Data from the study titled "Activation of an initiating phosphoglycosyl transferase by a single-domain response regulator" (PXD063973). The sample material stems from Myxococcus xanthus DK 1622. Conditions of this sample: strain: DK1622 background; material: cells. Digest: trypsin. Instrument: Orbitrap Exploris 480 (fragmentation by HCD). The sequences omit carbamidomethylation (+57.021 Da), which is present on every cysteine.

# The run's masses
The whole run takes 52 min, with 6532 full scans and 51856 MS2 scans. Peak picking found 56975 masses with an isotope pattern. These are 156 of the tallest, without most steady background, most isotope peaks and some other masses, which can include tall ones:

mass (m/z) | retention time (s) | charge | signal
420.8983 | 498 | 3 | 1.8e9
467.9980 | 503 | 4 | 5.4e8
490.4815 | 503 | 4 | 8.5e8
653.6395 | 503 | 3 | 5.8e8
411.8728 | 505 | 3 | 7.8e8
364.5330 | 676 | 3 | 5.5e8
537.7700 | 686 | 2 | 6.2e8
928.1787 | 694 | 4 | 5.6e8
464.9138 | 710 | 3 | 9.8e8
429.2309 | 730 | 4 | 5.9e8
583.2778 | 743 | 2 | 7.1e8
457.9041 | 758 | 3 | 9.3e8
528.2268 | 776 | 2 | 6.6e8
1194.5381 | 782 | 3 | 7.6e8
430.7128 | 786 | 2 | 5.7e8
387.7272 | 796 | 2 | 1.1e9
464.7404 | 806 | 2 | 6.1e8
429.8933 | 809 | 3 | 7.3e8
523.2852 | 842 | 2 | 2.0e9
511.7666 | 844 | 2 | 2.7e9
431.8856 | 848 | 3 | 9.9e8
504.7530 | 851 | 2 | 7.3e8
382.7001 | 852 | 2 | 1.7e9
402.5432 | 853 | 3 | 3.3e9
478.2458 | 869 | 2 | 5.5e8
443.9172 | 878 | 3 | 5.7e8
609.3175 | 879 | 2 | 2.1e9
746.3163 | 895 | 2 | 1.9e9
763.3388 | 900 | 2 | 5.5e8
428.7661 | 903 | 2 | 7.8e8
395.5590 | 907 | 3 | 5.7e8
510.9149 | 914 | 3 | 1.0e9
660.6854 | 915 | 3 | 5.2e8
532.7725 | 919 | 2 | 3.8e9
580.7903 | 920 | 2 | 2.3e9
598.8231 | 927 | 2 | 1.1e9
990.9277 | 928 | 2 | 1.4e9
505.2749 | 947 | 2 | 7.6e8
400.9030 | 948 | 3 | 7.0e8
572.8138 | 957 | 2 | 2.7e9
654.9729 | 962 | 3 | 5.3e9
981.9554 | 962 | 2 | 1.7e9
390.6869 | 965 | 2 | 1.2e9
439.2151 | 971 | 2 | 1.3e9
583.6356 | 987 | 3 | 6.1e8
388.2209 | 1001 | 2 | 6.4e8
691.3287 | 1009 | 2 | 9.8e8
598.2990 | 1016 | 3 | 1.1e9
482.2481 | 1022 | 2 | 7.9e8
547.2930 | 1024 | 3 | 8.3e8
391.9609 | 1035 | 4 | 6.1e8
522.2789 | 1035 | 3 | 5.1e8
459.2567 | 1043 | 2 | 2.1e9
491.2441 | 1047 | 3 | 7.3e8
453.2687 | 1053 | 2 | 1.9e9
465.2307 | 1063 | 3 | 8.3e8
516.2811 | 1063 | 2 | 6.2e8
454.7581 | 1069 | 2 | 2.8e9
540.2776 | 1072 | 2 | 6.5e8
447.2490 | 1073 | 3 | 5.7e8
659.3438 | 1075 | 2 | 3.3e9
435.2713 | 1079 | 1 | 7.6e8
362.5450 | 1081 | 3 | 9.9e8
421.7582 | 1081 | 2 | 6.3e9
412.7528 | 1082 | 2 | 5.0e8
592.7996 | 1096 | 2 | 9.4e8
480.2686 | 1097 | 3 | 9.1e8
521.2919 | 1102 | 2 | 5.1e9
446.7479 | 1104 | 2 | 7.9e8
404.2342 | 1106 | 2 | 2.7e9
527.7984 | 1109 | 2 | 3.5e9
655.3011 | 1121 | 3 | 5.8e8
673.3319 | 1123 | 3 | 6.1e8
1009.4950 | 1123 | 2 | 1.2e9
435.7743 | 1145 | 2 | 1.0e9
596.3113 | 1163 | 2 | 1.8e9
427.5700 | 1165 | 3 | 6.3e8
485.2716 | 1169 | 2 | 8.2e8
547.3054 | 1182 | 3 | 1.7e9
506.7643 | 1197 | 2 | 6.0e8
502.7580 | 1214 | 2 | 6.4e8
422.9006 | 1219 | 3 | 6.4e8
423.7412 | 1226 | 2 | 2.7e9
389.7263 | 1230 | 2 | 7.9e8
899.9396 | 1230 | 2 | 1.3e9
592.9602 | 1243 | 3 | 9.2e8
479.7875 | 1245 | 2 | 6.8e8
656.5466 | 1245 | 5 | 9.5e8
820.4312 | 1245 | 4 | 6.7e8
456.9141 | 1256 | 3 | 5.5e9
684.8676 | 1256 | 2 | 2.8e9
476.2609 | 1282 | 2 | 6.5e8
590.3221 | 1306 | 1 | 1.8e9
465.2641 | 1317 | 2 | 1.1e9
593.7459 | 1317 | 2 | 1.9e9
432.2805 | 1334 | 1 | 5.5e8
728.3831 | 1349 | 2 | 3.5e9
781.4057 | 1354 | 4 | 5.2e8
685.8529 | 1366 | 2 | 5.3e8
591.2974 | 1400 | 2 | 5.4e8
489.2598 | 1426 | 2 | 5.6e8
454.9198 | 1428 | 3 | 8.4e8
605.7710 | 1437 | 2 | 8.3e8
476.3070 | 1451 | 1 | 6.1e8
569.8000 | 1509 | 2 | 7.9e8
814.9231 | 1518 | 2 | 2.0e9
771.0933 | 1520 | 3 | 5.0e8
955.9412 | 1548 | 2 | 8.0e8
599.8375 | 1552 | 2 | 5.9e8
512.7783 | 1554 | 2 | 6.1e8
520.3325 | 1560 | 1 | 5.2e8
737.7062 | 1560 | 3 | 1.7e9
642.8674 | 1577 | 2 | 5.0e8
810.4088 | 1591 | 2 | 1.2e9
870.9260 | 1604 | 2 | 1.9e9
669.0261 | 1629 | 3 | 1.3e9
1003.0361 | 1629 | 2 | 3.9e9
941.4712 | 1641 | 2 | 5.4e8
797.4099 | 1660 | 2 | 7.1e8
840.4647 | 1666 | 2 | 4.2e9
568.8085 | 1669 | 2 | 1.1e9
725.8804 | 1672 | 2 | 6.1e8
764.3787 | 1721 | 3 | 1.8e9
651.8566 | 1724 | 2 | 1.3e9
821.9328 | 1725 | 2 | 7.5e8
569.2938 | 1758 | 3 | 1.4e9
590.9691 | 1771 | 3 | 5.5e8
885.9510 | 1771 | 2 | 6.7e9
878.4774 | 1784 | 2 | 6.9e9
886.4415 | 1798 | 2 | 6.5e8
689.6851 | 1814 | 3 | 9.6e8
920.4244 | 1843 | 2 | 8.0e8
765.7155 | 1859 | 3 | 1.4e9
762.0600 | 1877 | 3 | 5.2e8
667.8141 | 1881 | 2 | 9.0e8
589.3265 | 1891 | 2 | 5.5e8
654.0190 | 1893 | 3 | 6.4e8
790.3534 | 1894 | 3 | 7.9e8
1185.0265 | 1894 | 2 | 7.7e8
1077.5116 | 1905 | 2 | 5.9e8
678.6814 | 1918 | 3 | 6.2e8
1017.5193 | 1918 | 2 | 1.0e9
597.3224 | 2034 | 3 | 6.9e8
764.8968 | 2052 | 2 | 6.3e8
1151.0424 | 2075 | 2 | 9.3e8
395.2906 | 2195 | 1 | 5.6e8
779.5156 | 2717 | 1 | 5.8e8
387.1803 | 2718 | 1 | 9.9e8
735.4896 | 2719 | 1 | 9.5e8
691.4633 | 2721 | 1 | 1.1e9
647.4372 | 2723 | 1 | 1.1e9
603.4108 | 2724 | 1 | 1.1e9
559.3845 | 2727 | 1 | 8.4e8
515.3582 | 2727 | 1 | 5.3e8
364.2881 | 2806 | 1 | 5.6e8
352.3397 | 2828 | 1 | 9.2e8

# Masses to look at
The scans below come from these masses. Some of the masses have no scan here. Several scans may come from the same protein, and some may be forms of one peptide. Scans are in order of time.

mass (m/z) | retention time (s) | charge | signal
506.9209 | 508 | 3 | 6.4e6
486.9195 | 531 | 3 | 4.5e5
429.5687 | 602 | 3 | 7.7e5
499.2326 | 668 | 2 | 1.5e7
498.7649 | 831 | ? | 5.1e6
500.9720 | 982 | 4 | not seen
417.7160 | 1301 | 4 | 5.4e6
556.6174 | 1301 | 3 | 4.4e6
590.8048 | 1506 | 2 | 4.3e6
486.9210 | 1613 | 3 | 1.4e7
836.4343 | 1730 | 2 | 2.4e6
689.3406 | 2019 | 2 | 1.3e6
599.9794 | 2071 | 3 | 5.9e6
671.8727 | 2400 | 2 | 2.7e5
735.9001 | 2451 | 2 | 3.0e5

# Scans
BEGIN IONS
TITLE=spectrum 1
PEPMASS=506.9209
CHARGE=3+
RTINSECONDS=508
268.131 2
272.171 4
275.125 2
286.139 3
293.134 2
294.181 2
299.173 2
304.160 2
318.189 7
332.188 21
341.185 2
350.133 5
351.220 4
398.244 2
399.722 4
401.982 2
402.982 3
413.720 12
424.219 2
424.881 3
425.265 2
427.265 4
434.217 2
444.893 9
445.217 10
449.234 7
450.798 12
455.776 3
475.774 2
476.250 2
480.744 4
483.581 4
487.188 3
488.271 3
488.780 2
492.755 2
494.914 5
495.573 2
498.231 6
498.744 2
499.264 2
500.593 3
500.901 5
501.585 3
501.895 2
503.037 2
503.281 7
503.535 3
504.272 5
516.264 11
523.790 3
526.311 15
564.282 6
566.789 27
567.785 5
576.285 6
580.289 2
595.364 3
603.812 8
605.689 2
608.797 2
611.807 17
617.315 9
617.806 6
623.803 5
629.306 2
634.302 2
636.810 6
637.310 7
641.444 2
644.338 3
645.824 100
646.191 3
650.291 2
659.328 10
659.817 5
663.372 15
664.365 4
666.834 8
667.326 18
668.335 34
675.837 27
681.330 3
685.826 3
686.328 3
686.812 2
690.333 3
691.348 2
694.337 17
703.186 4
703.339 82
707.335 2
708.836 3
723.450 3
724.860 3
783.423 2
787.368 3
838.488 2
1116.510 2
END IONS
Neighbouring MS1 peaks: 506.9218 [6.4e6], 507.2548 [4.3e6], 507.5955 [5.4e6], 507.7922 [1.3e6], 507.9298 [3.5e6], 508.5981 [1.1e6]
Peptide call: LDGTTANRGEVTER
Probability: 0.99
Matched peaks: [(304.160, "y2"), (504.272, "y4"), (690.333, "y6"), (480.744, "y8(2+)"), (516.264, "y9(2+)"), (566.789, "y10(2+)"), (617.315, "y11(2+)"), (645.824, "y12(2+)"), (703.339, "y13(2+)"), (286.139, "b3"), (608.797, "y11-17(2+)"), (636.810, "y12-18(2+)"), (637.310, "y12-17(2+)"), (694.337, "y13-18(2+)"), (268.131, "b3-18")]

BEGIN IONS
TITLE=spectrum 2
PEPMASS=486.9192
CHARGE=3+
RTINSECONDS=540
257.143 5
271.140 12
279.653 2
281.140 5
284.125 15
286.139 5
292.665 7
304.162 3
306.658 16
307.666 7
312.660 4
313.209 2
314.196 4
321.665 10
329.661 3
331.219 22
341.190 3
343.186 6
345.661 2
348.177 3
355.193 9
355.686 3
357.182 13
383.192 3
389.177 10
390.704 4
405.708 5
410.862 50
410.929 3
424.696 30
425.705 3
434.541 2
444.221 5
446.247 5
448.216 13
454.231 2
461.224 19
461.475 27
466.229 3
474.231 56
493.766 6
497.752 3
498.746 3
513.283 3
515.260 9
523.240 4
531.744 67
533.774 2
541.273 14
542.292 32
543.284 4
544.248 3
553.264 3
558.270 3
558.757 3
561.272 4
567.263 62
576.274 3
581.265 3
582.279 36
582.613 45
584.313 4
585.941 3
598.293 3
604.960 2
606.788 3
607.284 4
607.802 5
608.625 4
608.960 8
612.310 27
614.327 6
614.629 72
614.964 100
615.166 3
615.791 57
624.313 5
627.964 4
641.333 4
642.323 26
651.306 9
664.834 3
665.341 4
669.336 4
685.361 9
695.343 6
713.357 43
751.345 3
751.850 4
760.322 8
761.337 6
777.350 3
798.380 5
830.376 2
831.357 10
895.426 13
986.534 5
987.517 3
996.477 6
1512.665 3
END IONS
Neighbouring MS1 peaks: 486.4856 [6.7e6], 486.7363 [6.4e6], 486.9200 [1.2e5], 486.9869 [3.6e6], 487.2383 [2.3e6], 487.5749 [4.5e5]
Peptide call: not identified
Part of the spectrum fits: TPSRAEAPADVASEDDRR, charge 4, m/z 486.49; its peaks: b3 286.139, y2 331.219, y3 446.247, y4 561.272, b6 642.323, b7 713.357, y6 777.350, b10 996.477

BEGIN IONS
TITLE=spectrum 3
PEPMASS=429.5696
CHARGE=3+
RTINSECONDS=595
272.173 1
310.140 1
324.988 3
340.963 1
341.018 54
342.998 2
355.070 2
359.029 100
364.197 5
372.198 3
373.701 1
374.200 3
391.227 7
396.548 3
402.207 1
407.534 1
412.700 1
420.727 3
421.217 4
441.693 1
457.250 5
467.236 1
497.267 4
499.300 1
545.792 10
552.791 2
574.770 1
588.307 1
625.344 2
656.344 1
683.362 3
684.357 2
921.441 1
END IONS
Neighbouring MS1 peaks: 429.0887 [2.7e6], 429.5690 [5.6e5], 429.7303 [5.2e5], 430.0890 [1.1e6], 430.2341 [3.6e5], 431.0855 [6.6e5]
Peptide call: VPPPDPAQRPGR
Probability: 0.90
Matched peaks: [(497.267, "y9(2+)"), (545.792, "y10(2+)"), (364.197, "y10(3+)"), (396.548, "y11(3+)"), (391.227, "b4"), (656.344, "b7-18")]

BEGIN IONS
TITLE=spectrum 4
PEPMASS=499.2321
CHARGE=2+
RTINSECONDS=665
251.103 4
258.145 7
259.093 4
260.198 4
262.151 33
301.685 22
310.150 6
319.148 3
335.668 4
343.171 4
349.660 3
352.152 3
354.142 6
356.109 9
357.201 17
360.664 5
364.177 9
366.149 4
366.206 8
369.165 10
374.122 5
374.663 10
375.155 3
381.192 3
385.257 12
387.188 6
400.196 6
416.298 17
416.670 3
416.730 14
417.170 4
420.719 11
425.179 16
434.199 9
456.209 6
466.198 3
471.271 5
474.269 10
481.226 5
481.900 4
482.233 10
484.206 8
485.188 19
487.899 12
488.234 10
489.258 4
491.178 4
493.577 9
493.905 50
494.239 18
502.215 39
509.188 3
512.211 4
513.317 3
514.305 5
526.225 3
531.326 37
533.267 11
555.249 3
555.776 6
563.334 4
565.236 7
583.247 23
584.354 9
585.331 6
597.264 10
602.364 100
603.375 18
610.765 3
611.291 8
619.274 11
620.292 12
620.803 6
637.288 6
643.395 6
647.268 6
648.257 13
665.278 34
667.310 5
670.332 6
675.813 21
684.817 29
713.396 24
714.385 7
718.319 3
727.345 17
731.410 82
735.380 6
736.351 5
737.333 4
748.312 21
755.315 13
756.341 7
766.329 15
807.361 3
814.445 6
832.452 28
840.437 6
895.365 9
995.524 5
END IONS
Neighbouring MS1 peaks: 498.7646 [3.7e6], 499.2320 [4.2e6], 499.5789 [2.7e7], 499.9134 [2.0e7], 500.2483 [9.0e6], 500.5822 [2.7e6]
Peptide call: unassigned
Part of the spectrum fits: KEEDYTEADRLK, charge 3, m/z 499.58; its peaks: b2 258.145, y2 260.198, b3 387.188, y3 416.298, b4 502.215, y4 531.326, y5 602.364, b5 665.278, y6 731.410, b6 766.329, y7 832.452, b7 895.365

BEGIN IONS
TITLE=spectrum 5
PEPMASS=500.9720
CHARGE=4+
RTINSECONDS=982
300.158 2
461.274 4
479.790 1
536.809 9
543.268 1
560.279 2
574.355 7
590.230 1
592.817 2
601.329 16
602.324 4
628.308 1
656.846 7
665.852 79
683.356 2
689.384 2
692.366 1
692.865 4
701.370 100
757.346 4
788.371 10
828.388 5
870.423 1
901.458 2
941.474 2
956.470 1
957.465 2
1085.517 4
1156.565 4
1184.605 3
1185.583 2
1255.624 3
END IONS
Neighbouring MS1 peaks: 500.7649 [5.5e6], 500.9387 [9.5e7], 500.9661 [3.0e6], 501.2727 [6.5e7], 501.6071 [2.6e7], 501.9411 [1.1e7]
Peptide call: not identified
Part of the spectrum fits: VAEENRLDISQVK, charge 3, m/z 500.94; its peaks: b3 300.158, y4 461.274, y5 574.355, y6 689.384, b11 1255.624

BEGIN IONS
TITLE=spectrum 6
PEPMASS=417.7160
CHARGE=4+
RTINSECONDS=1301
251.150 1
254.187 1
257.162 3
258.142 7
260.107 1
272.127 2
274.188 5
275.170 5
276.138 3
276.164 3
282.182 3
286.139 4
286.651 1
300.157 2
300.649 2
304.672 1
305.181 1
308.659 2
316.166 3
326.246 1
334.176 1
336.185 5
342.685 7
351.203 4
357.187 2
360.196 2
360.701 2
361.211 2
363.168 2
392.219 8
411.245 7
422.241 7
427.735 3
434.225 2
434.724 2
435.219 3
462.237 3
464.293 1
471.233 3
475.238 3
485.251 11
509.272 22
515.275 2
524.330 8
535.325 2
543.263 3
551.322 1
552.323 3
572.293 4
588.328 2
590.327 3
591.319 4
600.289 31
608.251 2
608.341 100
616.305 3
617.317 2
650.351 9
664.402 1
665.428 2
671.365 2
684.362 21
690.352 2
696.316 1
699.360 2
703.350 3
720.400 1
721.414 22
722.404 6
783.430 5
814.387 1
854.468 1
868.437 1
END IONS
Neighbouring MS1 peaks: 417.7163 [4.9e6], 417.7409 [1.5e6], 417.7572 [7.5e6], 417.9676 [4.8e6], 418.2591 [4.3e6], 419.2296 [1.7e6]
Peptide call: AREWGVDAVCLHVR
Probability: 0.99
Matched peaks: [(274.188, "y2"), (411.245, "y3"), (524.330, "y4"), (684.362, "y5"), (342.685, "y5(2+)"), (783.430, "y6"), (392.219, "y6(2+)"), (854.468, "y7"), (427.735, "y7(2+)"), (485.251, "y8(2+)"), (357.187, "b3"), (543.263, "b4"), (600.289, "b5"), (300.649, "b5(2+)"), (699.360, "b6"), (814.387, "b7"), (257.162, "y2-17"), (515.275, "a4"), (572.293, "a5"), (671.365, "a6"), (286.139, "int. VDA")]
Probably mixed in: LADALGFK, charge 2, m/z 417.74; its peaks: b3 300.157, y3 351.203, y5 535.325, y6 650.351

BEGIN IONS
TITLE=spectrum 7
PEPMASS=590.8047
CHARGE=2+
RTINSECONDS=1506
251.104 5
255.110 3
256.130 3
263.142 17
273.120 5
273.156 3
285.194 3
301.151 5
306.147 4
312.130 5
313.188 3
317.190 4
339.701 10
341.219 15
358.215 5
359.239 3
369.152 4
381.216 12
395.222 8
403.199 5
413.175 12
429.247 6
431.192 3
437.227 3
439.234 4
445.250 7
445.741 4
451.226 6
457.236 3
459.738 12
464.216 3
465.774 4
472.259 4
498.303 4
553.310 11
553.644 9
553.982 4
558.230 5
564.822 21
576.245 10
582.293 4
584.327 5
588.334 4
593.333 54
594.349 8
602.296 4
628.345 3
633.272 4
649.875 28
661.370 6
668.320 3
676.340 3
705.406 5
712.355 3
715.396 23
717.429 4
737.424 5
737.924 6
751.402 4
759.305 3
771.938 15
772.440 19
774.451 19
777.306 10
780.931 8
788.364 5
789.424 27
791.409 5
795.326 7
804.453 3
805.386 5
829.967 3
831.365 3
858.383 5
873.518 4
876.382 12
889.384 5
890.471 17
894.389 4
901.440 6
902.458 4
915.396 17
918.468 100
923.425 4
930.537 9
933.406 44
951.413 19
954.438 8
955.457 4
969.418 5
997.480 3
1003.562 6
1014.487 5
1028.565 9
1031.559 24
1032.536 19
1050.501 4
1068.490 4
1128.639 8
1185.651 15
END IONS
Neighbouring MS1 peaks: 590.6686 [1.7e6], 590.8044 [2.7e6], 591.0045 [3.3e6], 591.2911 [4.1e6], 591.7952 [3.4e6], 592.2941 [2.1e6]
Peptide call: LLRDYQELM
Probability: 0.98
Matched peaks: [(263.142, "y2"), (954.438, "y7"), (498.303, "b4"), (661.370, "b5"), (789.424, "b6"), (395.222, "b6(2+)"), (918.468, "b7"), (459.738, "b7(2+)"), (1031.559, "b8"), (1050.501, "y8-17"), (901.440, "b7-17"), (451.226, "b7-17(2+)"), (890.471, "a7"), (1003.562, "a8"), (582.293, "p-17(2+)")]

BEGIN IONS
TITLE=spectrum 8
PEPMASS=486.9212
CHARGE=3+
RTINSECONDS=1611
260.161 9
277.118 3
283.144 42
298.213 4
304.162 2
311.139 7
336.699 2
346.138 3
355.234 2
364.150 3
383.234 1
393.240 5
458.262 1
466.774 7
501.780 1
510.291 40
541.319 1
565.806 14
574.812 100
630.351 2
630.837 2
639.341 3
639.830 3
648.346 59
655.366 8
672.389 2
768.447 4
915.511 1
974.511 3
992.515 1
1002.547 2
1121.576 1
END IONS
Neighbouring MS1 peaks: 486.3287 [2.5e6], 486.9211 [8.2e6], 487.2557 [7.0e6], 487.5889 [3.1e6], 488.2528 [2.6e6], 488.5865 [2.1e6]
Peptide call: YFESFINNLRR
Probability: 0.99
Matched peaks: [(672.389, "y5"), (336.699, "y5(2+)"), (393.240, "y6(2+)"), (466.774, "y7(2+)"), (510.291, "y8(2+)"), (574.812, "y9(2+)"), (648.346, "y10(2+)"), (311.139, "b2"), (541.319, "y4-17"), (655.366, "y5-17"), (768.447, "y6-17"), (915.511, "y7-17"), (458.262, "y7-17(2+)"), (1002.547, "y8-17"), (501.780, "y8-17(2+)"), (565.806, "y9-18(2+)"), (639.341, "y10-18(2+)"), (639.830, "y10-17(2+)"), (283.144, "a2"), (277.118, "int. FE"), (346.138, "int. FES-18"), (364.150, "int. FES")]

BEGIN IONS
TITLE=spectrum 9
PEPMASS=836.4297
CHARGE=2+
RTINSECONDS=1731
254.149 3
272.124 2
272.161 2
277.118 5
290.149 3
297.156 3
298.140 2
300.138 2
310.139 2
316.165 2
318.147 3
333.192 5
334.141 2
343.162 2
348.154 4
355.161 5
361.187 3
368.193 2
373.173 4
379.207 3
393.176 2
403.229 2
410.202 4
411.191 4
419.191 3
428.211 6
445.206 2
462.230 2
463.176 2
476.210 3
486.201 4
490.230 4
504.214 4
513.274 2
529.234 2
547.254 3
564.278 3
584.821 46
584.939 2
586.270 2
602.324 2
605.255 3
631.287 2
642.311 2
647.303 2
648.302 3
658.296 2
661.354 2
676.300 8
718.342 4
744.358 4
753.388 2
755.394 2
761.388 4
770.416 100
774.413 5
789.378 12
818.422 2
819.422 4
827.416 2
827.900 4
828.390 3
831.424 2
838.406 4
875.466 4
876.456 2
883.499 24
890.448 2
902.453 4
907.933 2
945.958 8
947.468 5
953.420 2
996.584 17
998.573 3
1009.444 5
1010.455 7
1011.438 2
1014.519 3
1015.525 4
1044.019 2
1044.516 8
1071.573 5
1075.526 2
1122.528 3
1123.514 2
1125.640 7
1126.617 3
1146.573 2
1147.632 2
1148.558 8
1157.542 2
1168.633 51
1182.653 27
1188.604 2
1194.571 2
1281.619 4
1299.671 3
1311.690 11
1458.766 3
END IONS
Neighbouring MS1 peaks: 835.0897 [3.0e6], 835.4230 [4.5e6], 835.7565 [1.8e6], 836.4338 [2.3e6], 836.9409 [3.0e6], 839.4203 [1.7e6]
Peptide call: unassigned
Part of the spectrum fits: AAAFEGELIPAAQIDR, charge 2, m/z 836.43; its peaks: b4 361.187, y3 403.229, b5 490.230, b6 547.254, y5 602.324, y7 770.416, b8 789.378, y8 883.499, y9 996.584, y11 1182.653, y12 1311.690, y13 1458.766

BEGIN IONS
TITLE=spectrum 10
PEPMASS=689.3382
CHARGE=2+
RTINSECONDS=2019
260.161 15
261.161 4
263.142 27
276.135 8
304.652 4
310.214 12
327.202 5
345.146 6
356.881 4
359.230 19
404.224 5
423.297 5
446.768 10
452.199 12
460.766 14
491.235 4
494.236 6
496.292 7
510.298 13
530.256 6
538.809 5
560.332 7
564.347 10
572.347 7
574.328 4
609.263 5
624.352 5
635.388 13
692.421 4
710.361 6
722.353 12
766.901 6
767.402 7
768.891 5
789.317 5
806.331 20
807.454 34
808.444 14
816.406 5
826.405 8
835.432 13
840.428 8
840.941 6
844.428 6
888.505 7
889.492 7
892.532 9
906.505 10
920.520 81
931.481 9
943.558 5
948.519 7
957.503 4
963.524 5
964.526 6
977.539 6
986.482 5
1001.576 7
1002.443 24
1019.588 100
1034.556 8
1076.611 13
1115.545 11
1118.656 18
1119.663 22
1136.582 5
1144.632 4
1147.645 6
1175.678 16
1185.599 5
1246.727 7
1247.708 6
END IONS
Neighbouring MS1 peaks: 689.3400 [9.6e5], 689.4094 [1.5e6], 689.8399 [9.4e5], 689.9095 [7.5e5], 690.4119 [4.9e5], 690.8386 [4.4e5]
Peptide call: FQSQEGEPVLLM
Probability: 0.55
Matched peaks: [(263.142, "y2"), (572.347, "y5"), (276.135, "b2"), (806.331, "b7"), (1002.443, "b9"), (1115.545, "b10"), (789.317, "b7-17")]

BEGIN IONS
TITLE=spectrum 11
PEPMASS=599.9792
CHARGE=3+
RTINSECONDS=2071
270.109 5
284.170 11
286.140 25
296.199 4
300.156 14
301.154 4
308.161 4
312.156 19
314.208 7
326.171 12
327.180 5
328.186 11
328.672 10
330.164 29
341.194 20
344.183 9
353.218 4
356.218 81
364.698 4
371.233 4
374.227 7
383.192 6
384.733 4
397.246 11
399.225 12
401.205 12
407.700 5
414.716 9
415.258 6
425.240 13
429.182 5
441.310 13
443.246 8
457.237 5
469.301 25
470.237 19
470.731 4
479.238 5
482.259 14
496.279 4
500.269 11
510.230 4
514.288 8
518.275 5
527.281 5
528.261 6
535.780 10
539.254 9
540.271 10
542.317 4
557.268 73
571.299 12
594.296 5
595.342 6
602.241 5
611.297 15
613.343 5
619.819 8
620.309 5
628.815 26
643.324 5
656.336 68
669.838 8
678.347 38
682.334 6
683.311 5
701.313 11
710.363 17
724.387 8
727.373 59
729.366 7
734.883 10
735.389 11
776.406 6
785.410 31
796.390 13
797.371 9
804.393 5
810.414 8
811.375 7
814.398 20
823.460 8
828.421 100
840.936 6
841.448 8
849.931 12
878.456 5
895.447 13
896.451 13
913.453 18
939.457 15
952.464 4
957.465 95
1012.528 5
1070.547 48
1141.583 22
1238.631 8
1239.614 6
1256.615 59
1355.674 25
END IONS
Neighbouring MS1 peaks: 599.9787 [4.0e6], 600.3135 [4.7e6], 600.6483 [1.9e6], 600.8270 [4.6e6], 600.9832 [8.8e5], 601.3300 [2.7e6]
Peptide call: VETLVDALETAVSEGHK
Probability: 0.99
Matched peaks: [(284.170, "y2"), (341.194, "y3"), (470.237, "y4"), (557.268, "y5"), (656.336, "y6"), (328.672, "y6(2+)"), (727.373, "y7"), (828.421, "y8"), (414.716, "y8(2+)"), (957.465, "y9"), (479.238, "y9(2+)"), (1070.547, "y10"), (535.780, "y10(2+)"), (1141.583, "y11"), (571.299, "y11(2+)"), (1256.615, "y12"), (628.815, "y12(2+)"), (1355.674, "y13"), (678.347, "y13(2+)"), (734.883, "y14(2+)"), (785.410, "y15(2+)"), (849.931, "y16(2+)"), (330.164, "b3"), (443.246, "b4"), (542.317, "b5"), (539.254, "y5-18"), (810.414, "y8-18"), (939.457, "y9-18"), (669.838, "y13-17(2+)"), (776.406, "y15-18(2+)"), (840.936, "y16-18(2+)"), (312.156, "b3-18"), (425.240, "b4-18"), (710.363, "b7-18"), (823.460, "b8-18"), (415.258, "a4"), (594.296, "p-17(3+)"), (286.140, "int. VDA"), (296.199, "int. TLV-18"), (300.156, "int. DAL"), (314.208, "int. TLV"), (326.171, "int. ETL-18"), (328.186, "int. LVD"), (344.183, "int. ETL"), (399.225, "int. LVDA"), (401.205, "int. ETAV"), (735.389, "y14(2+)+i")]

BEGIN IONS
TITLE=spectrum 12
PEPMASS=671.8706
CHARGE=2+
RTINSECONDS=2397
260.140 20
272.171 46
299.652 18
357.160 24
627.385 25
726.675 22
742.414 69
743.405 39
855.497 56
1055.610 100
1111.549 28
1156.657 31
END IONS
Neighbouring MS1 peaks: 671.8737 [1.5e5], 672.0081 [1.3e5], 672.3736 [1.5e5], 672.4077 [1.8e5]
Peptide call: WTSLLDLIEPR
Probability: 0.99
Matched peaks: [(272.171, "y2"), (627.385, "y5"), (742.414, "y6"), (855.497, "y7"), (1055.610, "y9"), (1156.657, "y10"), (357.160, "b3-18"), (260.140, "a2")]

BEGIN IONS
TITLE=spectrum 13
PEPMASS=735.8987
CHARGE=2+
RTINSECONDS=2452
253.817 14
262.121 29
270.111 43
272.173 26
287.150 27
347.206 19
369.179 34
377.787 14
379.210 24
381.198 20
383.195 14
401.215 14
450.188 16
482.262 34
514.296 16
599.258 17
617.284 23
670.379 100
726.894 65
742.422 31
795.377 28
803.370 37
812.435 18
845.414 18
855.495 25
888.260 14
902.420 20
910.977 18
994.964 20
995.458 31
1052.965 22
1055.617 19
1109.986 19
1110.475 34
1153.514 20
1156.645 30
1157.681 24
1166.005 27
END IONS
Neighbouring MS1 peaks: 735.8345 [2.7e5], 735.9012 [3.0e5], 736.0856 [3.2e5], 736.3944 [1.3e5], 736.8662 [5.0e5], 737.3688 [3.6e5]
Compared with scan 12, the neutral mass is about 128.06 Da heavier. Shared peaks include that scan's y2, y6, y7, y9 and y10.
Peptide call: QWTSLLDLIEPR
Probability: 0.99
Matched peaks: [(272.173, "y2"), (401.215, "y3"), (514.296, "y4"), (742.422, "y6"), (855.495, "y7"), (1055.617, "y9"), (1156.645, "y10"), (287.150, "a2"), (726.894, "p-18(2+)")]

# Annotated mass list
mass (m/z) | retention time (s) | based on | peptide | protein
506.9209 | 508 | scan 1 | LDGTTANRGEVTER | SNF2/helicase domain protein (Q1D8F3)
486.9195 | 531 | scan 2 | no label | -
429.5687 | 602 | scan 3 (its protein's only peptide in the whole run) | VPPPDPAQRPGR | DnaJ domain protein (Q1DEL0) (rests on one peptide)
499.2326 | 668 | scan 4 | no label | -
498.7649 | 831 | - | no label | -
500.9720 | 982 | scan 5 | no label | -
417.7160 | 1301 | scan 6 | AREWGVDAVCLHVR | Acetyltransferase, GNAT family (Q1DG28)
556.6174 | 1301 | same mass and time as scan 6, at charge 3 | AREWGVDAVCLHVR | Acetyltransferase, GNAT family (Q1DG28)
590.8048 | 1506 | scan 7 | LLRDYQELM | KRT1 of Homo sapiens (or a close relative), a contaminant
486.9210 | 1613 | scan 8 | YFESFINNLRR | KRT1 of Homo sapiens (or a close relative), a contaminant
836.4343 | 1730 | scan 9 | no label | -
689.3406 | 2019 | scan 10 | FQSQEGEPVLLM (uncertain) | SNF2/helicase domain protein (Q1D8F3), if the peptide is right
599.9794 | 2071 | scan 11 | VETLVDALETAVSEGHK | SNF2/helicase domain protein (Q1D8F3)
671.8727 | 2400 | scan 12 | WTSLLDLIEPR | SNF2/helicase domain protein (Q1D8F3)
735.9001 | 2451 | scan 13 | QWTSLLDLIEPR | SNF2/helicase domain protein (Q1D8F3)

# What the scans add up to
- Scans 1, 11, 12 and 13: 4 peptides of SNF2/helicase domain protein (MXAN_2859, Q1D8F3). These scans cover residues 839-855, 861-872 and 883-896 of its 1002 residues. Scan 10 may belong here too.
- Scans 7 and 8: 2 peptides of Keratin, type II cytoskeletal 1 (KRT1, P04264, Homo sapiens), a common contaminant. These scans cover residues 230-240 and 461-469 of its 644 residues.